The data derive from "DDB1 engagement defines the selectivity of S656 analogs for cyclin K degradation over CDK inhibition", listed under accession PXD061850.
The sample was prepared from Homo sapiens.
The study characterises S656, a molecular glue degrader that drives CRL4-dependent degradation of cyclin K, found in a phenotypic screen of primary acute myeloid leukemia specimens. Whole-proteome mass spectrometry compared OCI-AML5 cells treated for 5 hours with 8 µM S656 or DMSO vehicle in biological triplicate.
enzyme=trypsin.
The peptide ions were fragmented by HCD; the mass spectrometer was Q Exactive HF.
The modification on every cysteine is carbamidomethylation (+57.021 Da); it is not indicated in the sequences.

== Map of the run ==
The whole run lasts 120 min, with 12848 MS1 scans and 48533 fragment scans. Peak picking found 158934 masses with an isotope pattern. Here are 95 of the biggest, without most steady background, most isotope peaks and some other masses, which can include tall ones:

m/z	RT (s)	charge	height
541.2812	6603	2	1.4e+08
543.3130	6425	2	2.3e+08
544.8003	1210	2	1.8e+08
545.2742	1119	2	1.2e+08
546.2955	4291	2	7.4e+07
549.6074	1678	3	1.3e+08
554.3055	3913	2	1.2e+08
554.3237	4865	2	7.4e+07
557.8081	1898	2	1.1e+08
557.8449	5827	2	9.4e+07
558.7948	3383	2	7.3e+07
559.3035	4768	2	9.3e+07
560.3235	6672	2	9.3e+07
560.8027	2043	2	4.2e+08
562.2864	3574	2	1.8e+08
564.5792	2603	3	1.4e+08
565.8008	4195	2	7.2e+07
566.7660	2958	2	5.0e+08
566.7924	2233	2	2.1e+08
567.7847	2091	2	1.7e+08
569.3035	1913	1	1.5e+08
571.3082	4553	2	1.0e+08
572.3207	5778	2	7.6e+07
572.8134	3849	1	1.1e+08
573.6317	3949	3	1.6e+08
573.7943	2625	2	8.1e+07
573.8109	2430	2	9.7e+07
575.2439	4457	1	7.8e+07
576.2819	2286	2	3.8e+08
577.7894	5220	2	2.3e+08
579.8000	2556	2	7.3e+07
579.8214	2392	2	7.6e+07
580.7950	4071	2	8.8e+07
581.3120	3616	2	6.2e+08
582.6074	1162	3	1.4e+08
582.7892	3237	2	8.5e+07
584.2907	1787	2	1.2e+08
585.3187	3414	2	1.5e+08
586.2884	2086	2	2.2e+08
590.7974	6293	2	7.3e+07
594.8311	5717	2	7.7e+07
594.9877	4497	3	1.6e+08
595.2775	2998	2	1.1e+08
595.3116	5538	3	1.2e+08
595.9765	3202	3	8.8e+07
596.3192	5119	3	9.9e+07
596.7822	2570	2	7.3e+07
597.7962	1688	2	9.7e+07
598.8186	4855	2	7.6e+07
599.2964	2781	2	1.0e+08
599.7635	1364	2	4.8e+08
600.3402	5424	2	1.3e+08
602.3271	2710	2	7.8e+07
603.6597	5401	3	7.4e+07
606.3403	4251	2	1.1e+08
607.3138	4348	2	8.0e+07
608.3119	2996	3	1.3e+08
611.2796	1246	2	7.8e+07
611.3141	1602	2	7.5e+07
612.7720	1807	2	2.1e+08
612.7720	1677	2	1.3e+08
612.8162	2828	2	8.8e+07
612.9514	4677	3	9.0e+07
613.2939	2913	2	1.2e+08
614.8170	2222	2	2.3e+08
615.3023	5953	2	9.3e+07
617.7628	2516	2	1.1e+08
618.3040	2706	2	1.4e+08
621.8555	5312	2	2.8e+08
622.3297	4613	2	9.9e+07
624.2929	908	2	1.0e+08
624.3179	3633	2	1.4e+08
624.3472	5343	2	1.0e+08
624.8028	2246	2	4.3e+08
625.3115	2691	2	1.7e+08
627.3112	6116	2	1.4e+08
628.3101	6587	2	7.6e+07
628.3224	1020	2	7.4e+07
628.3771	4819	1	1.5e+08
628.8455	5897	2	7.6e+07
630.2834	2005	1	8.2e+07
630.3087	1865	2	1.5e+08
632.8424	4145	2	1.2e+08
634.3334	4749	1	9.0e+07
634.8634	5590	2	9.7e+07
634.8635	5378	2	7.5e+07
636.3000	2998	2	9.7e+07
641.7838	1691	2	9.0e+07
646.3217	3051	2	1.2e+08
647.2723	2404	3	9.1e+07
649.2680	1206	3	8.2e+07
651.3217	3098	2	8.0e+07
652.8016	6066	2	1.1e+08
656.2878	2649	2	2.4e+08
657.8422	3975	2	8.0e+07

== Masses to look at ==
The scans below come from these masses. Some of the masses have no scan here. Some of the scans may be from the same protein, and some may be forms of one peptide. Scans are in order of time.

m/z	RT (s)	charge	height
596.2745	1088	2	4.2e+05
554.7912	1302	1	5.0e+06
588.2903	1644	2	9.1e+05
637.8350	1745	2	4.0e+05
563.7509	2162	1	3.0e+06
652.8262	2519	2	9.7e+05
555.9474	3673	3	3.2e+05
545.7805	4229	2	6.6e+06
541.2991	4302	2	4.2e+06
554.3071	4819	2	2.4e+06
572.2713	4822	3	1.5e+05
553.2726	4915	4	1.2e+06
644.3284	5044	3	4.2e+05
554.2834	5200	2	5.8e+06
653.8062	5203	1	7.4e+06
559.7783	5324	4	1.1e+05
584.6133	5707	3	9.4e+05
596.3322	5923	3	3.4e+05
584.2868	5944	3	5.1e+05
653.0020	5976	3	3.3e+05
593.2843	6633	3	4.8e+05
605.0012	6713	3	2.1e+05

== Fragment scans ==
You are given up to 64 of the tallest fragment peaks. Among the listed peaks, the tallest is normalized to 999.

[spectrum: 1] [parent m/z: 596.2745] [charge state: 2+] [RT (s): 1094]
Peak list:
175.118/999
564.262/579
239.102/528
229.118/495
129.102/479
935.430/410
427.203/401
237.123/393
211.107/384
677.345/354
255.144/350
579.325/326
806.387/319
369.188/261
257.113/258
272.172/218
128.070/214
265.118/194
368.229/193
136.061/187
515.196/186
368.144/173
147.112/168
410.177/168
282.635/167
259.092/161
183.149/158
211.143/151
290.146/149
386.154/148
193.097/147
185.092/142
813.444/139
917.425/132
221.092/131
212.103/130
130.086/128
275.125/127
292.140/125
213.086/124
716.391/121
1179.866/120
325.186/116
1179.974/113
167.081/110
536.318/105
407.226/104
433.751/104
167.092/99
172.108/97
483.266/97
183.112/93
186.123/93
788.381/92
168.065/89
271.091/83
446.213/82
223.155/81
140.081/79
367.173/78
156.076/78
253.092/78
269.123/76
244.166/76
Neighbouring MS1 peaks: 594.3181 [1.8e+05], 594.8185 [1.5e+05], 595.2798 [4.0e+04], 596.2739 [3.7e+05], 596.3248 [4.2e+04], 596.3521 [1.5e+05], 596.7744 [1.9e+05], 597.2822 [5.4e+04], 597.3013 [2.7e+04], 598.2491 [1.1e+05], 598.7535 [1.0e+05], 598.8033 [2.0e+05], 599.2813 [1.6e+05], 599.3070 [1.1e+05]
Assignment: (+26.02)-ETEELHHDR, 90%
From: Endothelial differentiation-related factor 1 (EDF1, O60869)
Marked peaks:
175.118: y1
290.146: y2
427.203: y3
564.262: y4
282.635: y4++
677.345: y5
806.387: y6
935.430: y7
257.113: b2
386.154: b3
515.196: b4
410.177: y3-NH3
788.381: y6-H2O
917.425: y7-H2O
239.102: b2-H2O
368.144: b3-H2O
128.070: a1
229.118: a2
253.092: internal HD
259.092: internal EE
275.125: internal HH

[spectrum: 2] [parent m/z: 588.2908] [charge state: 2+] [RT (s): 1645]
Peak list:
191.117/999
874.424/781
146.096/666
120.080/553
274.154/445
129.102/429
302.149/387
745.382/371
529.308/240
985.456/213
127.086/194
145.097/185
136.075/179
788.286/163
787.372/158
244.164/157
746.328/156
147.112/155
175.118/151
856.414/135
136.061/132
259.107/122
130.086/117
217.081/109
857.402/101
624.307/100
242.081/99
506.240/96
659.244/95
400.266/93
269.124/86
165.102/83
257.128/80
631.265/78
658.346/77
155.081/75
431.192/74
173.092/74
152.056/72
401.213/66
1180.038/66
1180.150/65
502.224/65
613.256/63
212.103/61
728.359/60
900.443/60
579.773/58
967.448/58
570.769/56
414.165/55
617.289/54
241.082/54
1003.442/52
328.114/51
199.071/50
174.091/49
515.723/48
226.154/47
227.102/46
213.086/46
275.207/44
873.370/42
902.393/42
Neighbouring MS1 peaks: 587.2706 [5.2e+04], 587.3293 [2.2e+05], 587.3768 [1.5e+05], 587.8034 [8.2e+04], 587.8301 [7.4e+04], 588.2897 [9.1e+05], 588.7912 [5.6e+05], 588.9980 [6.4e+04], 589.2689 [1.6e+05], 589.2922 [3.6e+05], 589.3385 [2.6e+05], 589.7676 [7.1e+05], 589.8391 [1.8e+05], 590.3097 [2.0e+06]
Assignment: no reliable match

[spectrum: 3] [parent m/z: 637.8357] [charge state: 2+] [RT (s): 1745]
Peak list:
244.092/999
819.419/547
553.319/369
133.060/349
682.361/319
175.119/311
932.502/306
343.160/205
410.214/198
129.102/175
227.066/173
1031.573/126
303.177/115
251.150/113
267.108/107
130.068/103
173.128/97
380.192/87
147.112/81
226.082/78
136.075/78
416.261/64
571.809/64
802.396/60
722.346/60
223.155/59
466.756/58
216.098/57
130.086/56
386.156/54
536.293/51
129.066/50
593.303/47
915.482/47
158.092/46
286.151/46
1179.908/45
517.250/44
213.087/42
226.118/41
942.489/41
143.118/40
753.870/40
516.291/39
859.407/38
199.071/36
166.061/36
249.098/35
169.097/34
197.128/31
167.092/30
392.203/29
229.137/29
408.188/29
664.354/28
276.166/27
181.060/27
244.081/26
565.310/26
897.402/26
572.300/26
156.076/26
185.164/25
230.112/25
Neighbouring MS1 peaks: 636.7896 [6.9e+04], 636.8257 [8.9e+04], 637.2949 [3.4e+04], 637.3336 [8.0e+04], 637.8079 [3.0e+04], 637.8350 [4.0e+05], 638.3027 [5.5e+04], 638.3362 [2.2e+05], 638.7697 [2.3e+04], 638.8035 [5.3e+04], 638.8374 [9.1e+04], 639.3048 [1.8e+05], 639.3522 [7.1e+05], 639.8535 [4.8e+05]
Assignment: DQVLHEHIQR, 99%
From: GTPase-activating protein and VPS9 domain-containing protein 1 (GAPVD1, Q14C86)
Marked peaks:
175.119: y1
303.177: y2
416.261: y3
553.319: y4
682.361: y5
819.419: y6
410.214: y6++
932.502: y7
466.756: y7++
1031.573: y8
516.291: y8++
244.092: b2
343.160: b3
593.303: b5
722.346: b6
859.407: b7
158.092: y1-NH3
286.151: y2-NH3
536.293: y4-NH3
664.354: y5-H2O
802.396: y6-NH3
915.482: y7-NH3
571.809: y9-NH3++
226.082: b2-H2O
227.066: b2-NH3
216.098: a2
565.310: a5
223.155: internal LH-CO
249.098: internal HE-H2O
251.150: internal LH
267.108: internal HE
380.192: internal LHE
517.250: internal LHEH

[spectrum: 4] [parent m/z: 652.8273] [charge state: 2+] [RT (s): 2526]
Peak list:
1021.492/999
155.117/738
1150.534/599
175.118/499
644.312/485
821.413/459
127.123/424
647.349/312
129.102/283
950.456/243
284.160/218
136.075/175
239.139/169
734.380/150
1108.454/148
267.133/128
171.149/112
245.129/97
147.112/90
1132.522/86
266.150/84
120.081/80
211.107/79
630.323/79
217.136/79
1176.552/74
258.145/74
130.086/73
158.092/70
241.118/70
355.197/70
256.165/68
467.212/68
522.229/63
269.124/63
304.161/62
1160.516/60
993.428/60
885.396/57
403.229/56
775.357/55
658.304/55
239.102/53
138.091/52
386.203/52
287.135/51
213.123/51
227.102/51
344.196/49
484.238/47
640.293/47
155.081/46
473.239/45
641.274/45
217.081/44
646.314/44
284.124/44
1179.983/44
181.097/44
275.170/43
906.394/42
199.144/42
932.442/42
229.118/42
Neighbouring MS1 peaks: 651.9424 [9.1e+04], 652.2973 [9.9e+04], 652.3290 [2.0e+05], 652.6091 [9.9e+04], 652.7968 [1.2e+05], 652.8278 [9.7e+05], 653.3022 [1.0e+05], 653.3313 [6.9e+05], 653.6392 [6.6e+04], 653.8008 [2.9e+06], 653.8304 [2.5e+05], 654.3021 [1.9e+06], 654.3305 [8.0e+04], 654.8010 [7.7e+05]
Assignment: (+26.02)-KEAESSPFVER, 90%
From: Endoplasmin (HSP90B1, P14625)
Marked peaks:
175.118: y1
304.161: y2
403.229: y3
647.349: y5
734.380: y6
821.413: y7
950.456: y8
1021.492: y9
1150.534: y10
155.117: b1
284.160: b2
355.197: b3
484.238: b4
658.304: b6
158.092: y1-NH3
287.135: y2-NH3
386.203: y3-NH3
630.323: y5-NH3
932.442: y8-H2O
1132.522: y10-H2O
266.150: b2-H2O
267.133: b2-NH3
467.212: b4-NH3
640.293: b6-H2O
641.274: b6-NH3
885.396: b8-NH3
127.123: a1
256.165: a2
644.312: precursor-NH3++
211.107: internal VE-H2O
217.081: internal ES
229.118: internal VE
245.129: internal PF
344.196: internal PFV
473.239: internal PFVE
120.081: immonium F

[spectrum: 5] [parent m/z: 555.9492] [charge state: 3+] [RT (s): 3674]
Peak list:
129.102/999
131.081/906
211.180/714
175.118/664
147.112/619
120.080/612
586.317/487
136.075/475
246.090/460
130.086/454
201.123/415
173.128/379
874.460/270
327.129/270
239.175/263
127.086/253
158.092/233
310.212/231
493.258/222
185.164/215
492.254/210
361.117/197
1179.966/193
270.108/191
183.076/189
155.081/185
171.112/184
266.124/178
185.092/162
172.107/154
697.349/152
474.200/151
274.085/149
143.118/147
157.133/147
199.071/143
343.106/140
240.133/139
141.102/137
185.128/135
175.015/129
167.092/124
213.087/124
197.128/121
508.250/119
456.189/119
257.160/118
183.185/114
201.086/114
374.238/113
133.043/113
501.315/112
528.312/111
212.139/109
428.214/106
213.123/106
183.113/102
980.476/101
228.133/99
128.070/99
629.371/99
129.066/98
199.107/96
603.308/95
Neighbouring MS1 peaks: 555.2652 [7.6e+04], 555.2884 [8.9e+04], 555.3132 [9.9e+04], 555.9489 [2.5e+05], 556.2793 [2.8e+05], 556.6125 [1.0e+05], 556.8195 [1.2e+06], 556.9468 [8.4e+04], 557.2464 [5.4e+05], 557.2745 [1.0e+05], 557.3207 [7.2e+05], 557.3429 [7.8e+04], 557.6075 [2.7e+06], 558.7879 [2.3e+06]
Assignment: (+26.02)-SCSLVLEHQPDNIK, 90%
From: Peptidyl-prolyl cis-trans isomerase FKBP8 (FKBP8, Q14318)
Marked peaks:
147.112: y1
374.238: y3
586.317: y5
980.476: y8
274.085: b2
361.117: b3
474.200: b4
129.102: y1-H2O
130.086: y1-NH3
697.349: y6-NH3
343.106: b3-H2O
456.189: b4-H2O
246.090: a2
327.129: internal PDN
508.250: internal LEHQ
133.043: immonium C(cam)

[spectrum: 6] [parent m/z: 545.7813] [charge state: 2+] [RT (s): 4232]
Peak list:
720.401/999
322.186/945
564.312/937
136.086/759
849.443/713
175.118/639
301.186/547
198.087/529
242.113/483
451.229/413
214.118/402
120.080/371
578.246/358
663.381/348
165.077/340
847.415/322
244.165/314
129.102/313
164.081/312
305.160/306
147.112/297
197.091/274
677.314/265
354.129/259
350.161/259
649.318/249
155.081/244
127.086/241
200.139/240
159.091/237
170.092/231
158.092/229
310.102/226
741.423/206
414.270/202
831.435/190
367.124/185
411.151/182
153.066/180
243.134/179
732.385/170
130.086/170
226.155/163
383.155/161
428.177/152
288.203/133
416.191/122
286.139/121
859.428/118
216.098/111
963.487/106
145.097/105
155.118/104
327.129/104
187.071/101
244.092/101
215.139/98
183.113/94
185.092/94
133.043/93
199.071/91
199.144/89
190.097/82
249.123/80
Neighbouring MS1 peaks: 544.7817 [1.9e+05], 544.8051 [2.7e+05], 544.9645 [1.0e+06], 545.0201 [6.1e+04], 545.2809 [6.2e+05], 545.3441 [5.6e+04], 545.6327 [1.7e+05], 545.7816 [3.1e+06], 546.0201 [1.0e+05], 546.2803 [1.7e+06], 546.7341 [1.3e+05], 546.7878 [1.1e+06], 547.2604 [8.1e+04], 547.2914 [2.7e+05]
Assignment: (+26.02)-TNEGVIEFR, 85%
From: Serine/arginine-rich splicing factor 6 (SRSF6, Q13247)
Marked peaks:
175.118: y1
322.186: y2
451.229: y3
564.312: y4
663.381: y5
720.401: y6
849.443: y7
963.487: y8
242.113: b2
428.177: b4
158.092: y1-NH3
305.160: y2-NH3
831.435: y7-H2O
354.129: b3-NH3
411.151: b4-NH3
214.118: a2
187.071: internal EG
215.139: internal IE-CO
216.098: internal NE-CO
243.134: internal IE
244.092: internal NE
286.139: internal EGV
120.080: immonium F

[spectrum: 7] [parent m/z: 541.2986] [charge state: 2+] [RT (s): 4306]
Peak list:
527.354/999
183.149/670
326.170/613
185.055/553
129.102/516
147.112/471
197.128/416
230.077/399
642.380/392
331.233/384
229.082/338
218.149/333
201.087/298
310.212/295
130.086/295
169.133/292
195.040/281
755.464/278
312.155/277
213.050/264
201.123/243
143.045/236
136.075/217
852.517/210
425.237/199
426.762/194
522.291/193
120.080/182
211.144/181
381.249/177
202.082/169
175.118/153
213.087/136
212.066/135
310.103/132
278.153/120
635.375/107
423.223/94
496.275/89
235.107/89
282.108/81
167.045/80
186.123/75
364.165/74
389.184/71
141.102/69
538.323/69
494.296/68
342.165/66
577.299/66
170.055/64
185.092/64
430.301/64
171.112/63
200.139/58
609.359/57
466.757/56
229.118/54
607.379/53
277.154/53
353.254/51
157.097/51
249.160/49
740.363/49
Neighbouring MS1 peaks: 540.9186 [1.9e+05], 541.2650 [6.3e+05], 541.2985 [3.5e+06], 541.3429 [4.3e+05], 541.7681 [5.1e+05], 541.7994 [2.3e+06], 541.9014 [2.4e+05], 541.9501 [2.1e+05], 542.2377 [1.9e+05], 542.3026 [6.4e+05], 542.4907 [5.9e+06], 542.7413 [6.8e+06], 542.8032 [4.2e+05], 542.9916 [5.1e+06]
Assignment: DNPLDPVLAK, 99%
From: Leucine-rich repeat-containing protein 59 (LRRC59, Q96AG4)
Marked peaks:
147.112: y1
218.149: y2
331.233: y3
430.301: y4
527.354: y5
642.380: y6
755.464: y7
852.517: y8
426.762: y8++
230.077: b2
129.102: y1-H2O
130.086: y1-NH3
200.139: y2-H2O
201.123: y2-NH3
212.066: b2-H2O
213.050: b2-NH3
310.103: b3-NH3
202.082: a2
310.212: internal PVL
312.155: internal DPV
326.170: internal PLD
381.249: internal PVLA
423.223: internal PLDP
425.237: internal LDPV
522.291: internal PLDPV
635.375: internal PLDPVL

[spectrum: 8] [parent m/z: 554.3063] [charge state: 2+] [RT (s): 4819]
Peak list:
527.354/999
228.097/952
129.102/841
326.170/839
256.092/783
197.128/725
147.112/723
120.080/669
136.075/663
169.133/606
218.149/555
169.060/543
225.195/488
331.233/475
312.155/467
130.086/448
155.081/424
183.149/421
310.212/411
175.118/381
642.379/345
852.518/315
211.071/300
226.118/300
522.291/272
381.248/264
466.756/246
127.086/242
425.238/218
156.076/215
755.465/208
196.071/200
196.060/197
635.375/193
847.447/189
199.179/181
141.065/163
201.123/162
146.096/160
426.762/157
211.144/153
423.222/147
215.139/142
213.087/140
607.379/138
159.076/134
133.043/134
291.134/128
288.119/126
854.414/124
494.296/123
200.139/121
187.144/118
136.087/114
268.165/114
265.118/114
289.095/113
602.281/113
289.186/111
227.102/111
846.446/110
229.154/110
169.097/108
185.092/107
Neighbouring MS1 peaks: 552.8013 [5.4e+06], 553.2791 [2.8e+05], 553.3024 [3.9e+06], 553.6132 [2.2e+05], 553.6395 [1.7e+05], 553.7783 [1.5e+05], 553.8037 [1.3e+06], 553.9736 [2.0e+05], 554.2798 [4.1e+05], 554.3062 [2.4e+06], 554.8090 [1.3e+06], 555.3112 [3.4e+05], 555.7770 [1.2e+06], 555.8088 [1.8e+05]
Against scan 7, the neutral mass is about 26.02 Da heavier. Shared peaks include that scan's y1, y2, y3, y5, y6, y7, y8 and y8++. Moved by the same mass: scan 7's b2 to 256.092.
Assignment: (+26.02)-DNPLDPVLAK, 90%
From: Leucine-rich repeat-containing protein 59 (LRRC59, Q96AG4)
Marked peaks:
147.112: y1
218.149: y2
331.233: y3
527.354: y5
642.379: y6
755.465: y7
852.518: y8
426.762: y8++
256.092: b2
129.102: y1-H2O
130.086: y1-NH3
200.139: y2-H2O
201.123: y2-NH3
228.097: a2
310.212: internal PVL
312.155: internal DPV
326.170: internal PLD
381.248: internal PVLA
423.222: internal PLDP
425.238: internal LDPV
522.291: internal PLDPV
635.375: internal PLDPVL

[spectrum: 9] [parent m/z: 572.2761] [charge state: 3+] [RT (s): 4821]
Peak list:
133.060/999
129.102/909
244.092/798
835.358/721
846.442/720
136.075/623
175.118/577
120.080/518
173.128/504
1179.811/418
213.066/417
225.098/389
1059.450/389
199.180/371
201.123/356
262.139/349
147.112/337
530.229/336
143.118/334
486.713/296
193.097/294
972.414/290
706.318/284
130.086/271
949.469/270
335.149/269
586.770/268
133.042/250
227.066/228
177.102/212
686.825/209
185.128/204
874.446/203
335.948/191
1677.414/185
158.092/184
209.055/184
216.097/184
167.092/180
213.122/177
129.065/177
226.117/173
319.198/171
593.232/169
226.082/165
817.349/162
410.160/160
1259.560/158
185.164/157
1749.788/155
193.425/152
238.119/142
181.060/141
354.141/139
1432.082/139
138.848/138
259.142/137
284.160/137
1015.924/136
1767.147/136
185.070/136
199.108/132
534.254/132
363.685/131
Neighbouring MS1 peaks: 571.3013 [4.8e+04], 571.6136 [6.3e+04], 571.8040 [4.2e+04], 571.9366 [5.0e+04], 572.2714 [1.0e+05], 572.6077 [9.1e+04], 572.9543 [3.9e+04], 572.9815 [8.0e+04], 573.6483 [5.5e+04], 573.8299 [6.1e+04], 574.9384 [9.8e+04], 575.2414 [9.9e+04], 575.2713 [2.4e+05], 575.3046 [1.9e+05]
Assignment: DQVLSLSHEIEECR, 99%
From: Pericentrin (PCNT, O95613)
Marked peaks:
175.118: y1
335.149: y2
593.232: y4
706.318: y5
835.358: y6
972.414: y7
486.713: y7++
1059.450: y8
530.229: y8++
586.770: y9++
1259.560: y10
686.825: y11++
244.092: b2
158.092: y1-NH3
817.349: y6-H2O
226.082: b2-H2O
227.066: b2-NH3
216.097: a2
354.141: internal SHE
133.042: immonium C(cam)

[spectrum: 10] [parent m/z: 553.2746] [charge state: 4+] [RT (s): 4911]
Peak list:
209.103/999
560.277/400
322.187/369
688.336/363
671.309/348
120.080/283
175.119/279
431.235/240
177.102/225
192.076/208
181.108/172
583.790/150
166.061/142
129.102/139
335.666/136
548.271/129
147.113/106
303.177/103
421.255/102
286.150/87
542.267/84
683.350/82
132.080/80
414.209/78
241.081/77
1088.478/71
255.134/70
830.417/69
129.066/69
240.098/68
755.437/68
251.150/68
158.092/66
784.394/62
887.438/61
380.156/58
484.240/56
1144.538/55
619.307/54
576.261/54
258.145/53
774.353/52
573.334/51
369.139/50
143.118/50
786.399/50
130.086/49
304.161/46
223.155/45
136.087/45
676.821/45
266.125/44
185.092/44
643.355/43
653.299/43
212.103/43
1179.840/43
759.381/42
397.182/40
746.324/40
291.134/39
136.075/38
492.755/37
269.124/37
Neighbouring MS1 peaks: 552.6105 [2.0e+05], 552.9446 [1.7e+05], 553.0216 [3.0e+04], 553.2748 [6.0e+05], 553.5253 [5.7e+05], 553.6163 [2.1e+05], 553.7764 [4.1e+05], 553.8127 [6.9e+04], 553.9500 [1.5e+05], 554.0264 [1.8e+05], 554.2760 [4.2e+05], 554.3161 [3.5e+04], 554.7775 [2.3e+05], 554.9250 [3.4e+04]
Assignment: AHIVFDFHQAADGIQEQQR, 99%
From: Adenylosuccinate synthetase isozyme 2 (ADSS2, P30520)
Marked peaks:
175.119: y1
303.177: y2
431.235: y3
560.277: y4
688.336: y5
209.103: b2
322.187: b3
421.255: b4
683.350: b6
830.417: b7
484.240: b8++
548.271: b9++
583.790: b10++
619.307: b11++
676.821: b12++
158.092: y1-NH3
286.150: y2-NH3
414.209: y3-NH3
542.267: y4-H2O
671.309: y5-NH3
335.666: y5-H2O++
784.394: y6-NH3
181.108: a2
223.155: internal HI-CO
251.150: internal HI
266.125: internal HQ
120.080: immonium F

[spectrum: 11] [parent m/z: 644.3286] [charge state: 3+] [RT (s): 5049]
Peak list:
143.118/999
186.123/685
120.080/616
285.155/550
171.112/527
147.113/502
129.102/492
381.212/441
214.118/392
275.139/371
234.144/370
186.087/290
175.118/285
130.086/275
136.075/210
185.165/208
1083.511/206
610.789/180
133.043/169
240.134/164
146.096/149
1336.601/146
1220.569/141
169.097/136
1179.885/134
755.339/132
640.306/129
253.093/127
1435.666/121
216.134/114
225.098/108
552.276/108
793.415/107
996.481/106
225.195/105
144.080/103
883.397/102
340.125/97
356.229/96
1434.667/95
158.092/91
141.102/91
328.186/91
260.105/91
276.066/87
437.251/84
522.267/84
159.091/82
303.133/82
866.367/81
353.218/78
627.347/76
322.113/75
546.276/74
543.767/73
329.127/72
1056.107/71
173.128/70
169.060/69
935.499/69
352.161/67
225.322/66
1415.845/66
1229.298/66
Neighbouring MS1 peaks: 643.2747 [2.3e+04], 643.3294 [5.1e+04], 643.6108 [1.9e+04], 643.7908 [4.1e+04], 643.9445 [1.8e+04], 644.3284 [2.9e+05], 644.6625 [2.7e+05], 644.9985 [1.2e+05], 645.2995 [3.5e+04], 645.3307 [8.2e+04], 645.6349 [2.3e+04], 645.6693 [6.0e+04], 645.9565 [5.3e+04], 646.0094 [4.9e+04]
Assignment: VANVIVDHSLQDCVFSK, 99%
From: MIF4G domain-containing protein (MIF4GD, A9UHW6)
Marked peaks:
147.113: y1
234.144: y2
381.212: y3
640.306: y5
755.339: y6
883.397: y7
996.481: y8
1083.511: y9
1220.569: y10
610.789: y10++
1434.667: y12
171.112: b2
285.155: b3
935.499: b9
129.102: y1-H2O
130.086: y1-NH3
216.134: y2-H2O
866.367: y7-NH3
143.118: a2
158.092: internal AN-CO
186.087: internal AN
186.123: internal NV-CO
214.118: internal NV
225.098: internal HS
253.093: internal DH
260.105: internal CV
276.066: internal DC
322.113: internal DHS-H2O
328.186: internal IVD
340.125: internal DHS
352.161: internal VDH
120.080: immonium F
133.043: immonium C(cam)
1435.666: y12 iso1

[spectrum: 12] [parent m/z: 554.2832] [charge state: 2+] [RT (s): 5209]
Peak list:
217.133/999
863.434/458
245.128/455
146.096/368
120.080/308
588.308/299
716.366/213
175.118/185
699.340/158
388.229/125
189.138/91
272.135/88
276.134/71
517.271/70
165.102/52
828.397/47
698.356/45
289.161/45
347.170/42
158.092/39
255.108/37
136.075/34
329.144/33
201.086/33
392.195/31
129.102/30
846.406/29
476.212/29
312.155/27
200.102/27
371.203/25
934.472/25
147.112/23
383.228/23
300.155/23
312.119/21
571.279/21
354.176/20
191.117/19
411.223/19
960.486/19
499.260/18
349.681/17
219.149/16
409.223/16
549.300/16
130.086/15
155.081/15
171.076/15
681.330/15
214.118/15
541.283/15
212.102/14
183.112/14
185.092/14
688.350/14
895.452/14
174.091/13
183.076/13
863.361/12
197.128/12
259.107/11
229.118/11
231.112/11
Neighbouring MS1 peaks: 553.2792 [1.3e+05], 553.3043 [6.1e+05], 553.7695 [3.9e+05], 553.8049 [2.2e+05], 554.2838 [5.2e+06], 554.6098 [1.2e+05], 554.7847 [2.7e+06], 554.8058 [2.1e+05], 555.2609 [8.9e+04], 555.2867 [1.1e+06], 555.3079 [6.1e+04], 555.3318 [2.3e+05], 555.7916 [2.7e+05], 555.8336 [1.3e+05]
Assignment: (+26.02)-FAFQAEVNR, 85%
From: Endoplasmin (HSP90B1, P14625)
Marked peaks:
175.118: y1
289.161: y2
388.229: y3
517.271: y4
588.308: y5
716.366: y6
863.434: y7
934.472: y8
174.091: b1
245.128: b2
392.195: b3
158.092: y1-NH3
272.135: y2-NH3
371.203: y3-NH3
499.260: y4-H2O
571.279: y5-NH3
698.356: y6-H2O
699.340: y6-NH3
349.681: y6-H2O++
846.406: y7-NH3
146.096: a1
217.133: a2
183.076: internal AE-H2O
200.102: internal QA
201.086: internal AE
214.118: internal VN
229.118: internal EV
276.134: internal FQ
300.155: internal AEV
329.144: internal QAE
347.170: internal AFQ
476.212: internal FQAE
120.080: immonium F

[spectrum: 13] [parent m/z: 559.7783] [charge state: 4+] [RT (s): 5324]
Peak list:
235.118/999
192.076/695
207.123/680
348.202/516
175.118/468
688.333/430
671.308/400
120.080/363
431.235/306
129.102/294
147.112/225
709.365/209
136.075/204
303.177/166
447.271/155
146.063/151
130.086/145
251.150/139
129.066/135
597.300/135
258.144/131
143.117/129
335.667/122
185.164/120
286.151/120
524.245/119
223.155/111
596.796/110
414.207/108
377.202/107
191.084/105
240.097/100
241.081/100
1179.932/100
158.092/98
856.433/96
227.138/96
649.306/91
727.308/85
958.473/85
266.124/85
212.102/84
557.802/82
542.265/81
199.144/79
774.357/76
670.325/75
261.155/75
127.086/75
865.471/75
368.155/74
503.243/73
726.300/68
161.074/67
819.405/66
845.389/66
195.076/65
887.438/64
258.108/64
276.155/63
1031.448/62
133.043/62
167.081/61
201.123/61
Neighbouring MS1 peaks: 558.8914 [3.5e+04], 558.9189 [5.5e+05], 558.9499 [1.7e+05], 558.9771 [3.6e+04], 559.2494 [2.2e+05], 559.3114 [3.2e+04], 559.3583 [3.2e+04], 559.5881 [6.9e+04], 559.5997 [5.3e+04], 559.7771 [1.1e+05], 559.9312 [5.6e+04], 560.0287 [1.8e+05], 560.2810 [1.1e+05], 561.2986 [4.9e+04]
Compared with scan 10, this peptide measures about 26.01 Da heavier. The peaks in common include that scan's y1, y2, y3 and y5. Moved by the same mass: scan 10's b2 to 235.118, b3 to 348.202, b4 to 447.271, b6 to 709.365, b7 to 856.433.
Assignment: (+26.02)-AHIVFDFHQAADGIQEQQR, 90%
From: Adenylosuccinate synthetase isozyme 2 (ADSS2, P30520)
Marked peaks:
175.118: y1
303.177: y2
431.235: y3
688.333: y5
235.118: b2
348.202: b3
447.271: b4
709.365: b6
856.433: b7
596.796: b10++
158.092: y1-NH3
286.151: y2-NH3
414.207: y3-NH3
542.265: y4-H2O
670.325: y5-H2O
671.308: y5-NH3
335.667: y5-H2O++
207.123: a2
223.155: internal HI-CO
240.097: internal QE-H2O
251.150: internal HI
258.108: internal QE
266.124: internal HQ
120.080: immonium F
597.300: b10++ iso1

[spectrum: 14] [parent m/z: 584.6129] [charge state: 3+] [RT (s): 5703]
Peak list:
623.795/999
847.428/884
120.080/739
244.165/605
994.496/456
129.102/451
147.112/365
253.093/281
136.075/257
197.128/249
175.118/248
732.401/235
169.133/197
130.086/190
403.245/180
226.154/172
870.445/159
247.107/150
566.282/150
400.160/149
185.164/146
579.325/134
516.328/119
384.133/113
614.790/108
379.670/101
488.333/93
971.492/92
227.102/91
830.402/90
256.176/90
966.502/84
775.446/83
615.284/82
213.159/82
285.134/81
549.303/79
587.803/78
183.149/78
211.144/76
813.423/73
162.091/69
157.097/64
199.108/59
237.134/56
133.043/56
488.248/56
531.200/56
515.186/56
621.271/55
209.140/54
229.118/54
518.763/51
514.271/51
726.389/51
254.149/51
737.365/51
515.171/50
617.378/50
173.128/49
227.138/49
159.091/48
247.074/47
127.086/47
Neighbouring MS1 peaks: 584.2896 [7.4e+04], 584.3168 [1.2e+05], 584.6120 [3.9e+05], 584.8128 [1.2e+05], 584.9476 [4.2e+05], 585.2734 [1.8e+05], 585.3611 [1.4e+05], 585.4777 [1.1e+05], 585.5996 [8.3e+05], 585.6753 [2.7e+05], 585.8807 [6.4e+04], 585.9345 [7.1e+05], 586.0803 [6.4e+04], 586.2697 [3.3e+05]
Assignment: RVFITDDFHDMMPK, 99%
From: Endoplasmin (HSP90B1, P14625)
Marked peaks:
147.112: y1
244.165: y2
621.271: y5
379.670: y6++
256.176: b2
403.245: b3
516.328: b4
617.378: b5
732.401: b6
847.428: b7
994.496: b8
566.282: b9++
623.795: b10++
129.102: y1-H2O
130.086: y1-NH3
226.154: y2-H2O
227.138: y2-NH3
120.080: b2-NH3++
830.402: b7-NH3
614.790: b10-H2O++
615.284: b10-NH3++
488.333: a4
966.502: a8
247.074: internal DM
253.093: internal HD
285.134: internal FH
384.133: internal HDM
400.160: internal DFH
515.171: internal HDMM
515.186: internal DDFH
531.200: internal FHDM

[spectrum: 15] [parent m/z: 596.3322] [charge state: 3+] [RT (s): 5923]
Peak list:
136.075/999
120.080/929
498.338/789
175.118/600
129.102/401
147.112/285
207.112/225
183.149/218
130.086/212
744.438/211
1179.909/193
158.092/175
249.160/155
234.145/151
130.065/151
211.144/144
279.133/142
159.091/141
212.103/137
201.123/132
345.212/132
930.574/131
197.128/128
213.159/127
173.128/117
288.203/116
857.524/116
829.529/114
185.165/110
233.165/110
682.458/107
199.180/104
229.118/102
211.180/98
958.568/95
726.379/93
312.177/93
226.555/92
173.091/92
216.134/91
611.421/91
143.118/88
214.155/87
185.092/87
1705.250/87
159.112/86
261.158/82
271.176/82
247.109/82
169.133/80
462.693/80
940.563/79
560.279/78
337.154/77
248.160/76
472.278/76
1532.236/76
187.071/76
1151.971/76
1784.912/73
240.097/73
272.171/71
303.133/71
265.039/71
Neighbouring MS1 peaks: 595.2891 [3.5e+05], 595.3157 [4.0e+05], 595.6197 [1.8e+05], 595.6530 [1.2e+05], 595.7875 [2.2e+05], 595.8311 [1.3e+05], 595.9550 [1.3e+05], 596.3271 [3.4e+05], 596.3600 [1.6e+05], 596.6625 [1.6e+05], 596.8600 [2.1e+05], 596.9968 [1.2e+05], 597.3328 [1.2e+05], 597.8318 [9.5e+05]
Assignment: VLAQQGEYSEAIPILR, 90%
From: Peptidyl-prolyl cis-trans isomerase FKBP8 (FKBP8, Q14318)
Marked peaks:
175.118: y1
288.203: y2
498.338: y4
611.421: y5
682.458: y6
213.159: b2
726.379: b7
158.092: y1-NH3
271.176: y2-NH3
185.165: a2
136.075: immonium Y

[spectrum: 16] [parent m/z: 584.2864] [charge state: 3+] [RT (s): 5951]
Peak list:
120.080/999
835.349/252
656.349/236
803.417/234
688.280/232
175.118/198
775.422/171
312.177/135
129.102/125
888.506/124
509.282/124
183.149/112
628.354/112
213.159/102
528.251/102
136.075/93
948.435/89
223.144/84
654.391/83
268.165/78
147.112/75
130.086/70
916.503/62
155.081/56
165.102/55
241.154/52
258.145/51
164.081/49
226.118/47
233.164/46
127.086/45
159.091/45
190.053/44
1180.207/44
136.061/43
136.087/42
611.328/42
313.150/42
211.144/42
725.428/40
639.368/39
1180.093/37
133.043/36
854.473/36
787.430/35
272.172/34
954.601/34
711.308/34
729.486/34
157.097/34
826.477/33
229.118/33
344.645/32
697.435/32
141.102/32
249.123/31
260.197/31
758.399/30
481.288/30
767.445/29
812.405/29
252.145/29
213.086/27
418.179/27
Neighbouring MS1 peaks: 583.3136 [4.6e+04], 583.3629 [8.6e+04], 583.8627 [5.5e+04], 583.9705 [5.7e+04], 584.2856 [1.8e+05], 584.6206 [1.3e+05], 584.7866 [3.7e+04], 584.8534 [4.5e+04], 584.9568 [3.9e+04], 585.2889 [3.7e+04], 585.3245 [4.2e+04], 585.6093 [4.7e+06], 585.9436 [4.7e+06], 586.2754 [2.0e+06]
Assignment: unknown

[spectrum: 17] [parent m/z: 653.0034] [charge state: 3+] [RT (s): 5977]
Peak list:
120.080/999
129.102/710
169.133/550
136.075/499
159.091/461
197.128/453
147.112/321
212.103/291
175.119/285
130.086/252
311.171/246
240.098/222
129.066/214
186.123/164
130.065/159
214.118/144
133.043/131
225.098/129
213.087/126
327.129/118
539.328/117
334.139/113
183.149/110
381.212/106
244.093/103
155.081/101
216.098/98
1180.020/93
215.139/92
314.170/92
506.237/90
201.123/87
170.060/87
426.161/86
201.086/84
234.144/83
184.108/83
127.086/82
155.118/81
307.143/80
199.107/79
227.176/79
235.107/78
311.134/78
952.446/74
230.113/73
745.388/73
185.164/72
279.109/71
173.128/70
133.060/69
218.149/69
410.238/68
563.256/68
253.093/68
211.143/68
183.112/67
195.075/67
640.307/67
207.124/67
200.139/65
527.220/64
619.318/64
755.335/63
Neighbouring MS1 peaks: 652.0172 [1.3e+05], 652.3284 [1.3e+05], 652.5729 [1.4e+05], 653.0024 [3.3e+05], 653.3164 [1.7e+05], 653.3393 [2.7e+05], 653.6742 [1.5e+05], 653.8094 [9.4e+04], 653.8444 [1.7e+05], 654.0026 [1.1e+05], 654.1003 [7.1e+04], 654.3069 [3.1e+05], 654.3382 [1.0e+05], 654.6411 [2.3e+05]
Against scan 11, this peptide measures about 26.02 Da heavier. Shared peaks include scan 11's y1, y2, y3, y5 and y6. Moved by the same mass: scan 11's b3 to 311.171.
Assignment: (+26.02)-VANVIVDHSLQDCVFSK, 85%
From: MIF4G domain-containing protein (MIF4GD, A9UHW6)
Marked peaks:
147.112: y1
234.144: y2
381.212: y3
640.307: y5
755.335: y6
197.128: b2
311.171: b3
410.238: b4
129.102: y1-H2O
130.086: y1-NH3
169.133: a2
120.080: immonium F
133.043: immonium C(cam)

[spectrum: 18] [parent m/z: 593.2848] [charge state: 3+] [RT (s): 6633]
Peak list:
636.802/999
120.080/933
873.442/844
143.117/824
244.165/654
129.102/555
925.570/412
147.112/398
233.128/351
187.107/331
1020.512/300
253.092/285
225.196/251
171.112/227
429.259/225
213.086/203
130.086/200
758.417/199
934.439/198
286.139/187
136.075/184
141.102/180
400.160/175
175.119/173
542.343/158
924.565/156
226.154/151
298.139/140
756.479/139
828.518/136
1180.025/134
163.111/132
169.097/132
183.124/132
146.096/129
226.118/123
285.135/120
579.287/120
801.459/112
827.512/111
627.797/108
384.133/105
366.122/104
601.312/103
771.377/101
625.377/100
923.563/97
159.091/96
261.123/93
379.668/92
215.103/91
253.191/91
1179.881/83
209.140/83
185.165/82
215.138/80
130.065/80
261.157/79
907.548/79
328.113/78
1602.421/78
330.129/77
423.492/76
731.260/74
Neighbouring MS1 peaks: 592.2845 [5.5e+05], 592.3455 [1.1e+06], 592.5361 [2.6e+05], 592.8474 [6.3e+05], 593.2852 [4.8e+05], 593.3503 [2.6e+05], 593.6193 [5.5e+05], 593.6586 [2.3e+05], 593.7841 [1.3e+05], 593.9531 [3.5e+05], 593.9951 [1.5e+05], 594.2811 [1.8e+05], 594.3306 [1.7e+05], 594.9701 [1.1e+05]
Compared with scan 14, this peptide measures about 26.02 Da heavier. Shared peaks include scan 14's y1, y2 and y6++. Shifted by that mass: scan 14's b3 to 429.259, b4 to 542.343, b6 to 758.417, b7 to 873.442, b8 to 1020.512.
Assignment: (+26.02)-RVFITDDFHDMMPK, 85%
From: Endoplasmin (HSP90B1, P14625)
Marked peaks:
147.112: y1
244.165: y2
379.668: y6++
183.124: b1
429.259: b3
542.343: b4
758.417: b6
873.442: b7
1020.512: b8
579.287: b9++
636.802: b10++
129.102: y1-H2O
130.086: y1-NH3
226.154: y2-H2O
625.377: b5-H2O
627.797: b10-H2O++
215.138: internal IT
253.092: internal HD
261.157: internal FI
285.135: internal FH
384.133: internal HDM
400.160: internal DFH
120.080: immonium F

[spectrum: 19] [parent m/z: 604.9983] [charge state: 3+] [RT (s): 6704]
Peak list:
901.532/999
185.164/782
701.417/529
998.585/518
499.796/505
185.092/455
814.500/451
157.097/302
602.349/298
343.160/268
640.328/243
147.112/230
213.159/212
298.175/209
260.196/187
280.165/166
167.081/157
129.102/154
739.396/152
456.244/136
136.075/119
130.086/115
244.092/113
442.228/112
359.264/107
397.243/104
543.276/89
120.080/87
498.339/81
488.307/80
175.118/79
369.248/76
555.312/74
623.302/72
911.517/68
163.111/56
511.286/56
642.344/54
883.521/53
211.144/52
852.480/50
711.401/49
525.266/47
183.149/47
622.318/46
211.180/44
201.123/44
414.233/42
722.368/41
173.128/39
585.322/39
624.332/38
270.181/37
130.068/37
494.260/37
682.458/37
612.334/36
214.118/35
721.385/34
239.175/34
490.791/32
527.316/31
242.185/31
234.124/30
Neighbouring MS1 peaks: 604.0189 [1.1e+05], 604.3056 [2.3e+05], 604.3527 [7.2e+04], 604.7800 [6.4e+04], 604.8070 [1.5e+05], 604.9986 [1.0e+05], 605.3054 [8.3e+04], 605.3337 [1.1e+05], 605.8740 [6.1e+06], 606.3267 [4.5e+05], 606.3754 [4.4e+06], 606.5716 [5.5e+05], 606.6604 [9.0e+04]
Assignment: no confident match

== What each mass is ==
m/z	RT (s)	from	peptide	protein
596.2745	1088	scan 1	(+26.02)-ETEELHHDR	EDF1
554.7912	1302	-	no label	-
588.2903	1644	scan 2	no label	-
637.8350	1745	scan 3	DQVLHEHIQR	GAPVD1
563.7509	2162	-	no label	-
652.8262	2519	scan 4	(+26.02)-KEAESSPFVER	HSP90B1
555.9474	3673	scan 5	(+26.02)-SCSLVLEHQPDNIK	FKBP8
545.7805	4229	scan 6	(+26.02)-TNEGVIEFR	SRSF6
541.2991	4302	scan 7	DNPLDPVLAK	LRRC59
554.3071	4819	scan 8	(+26.02)-DNPLDPVLAK	LRRC59
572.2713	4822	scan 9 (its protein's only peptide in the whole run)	DQVLSLSHEIEECR	PCNT (rests on one peptide)
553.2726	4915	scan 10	AHIVFDFHQAADGIQEQQR	ADSS2
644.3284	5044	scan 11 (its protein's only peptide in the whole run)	VANVIVDHSLQDCVFSK	MIF4GD (rests on one peptide)
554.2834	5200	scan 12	(+26.02)-FAFQAEVNR	HSP90B1
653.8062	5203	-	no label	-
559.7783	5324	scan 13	(+26.02)-AHIVFDFHQAADGIQEQQR	ADSS2
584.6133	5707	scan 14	RVFITDDFHDMMPK	HSP90B1
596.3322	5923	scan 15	VLAQQGEYSEAIPILR	FKBP8
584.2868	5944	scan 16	no label	-
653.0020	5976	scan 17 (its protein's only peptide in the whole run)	(+26.02)-VANVIVDHSLQDCVFSK	MIF4GD (rests on one peptide)
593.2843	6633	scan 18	(+26.02)-RVFITDDFHDMMPK	HSP90B1
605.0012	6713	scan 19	no label	-

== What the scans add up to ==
- Scans 4, 12, 14 and 18: 3 peptides of Endoplasmin (HSP90B1, P14625). These scans cover residues 76-84, 415-428 and 547-557 of its 803 residues.
- Scans 5 and 15: 2 peptides of Peptidyl-prolyl cis-trans isomerase FKBP8 (FKBP8, Q14318). These scans cover residues 294-307 and 315-330 of its 412 residues.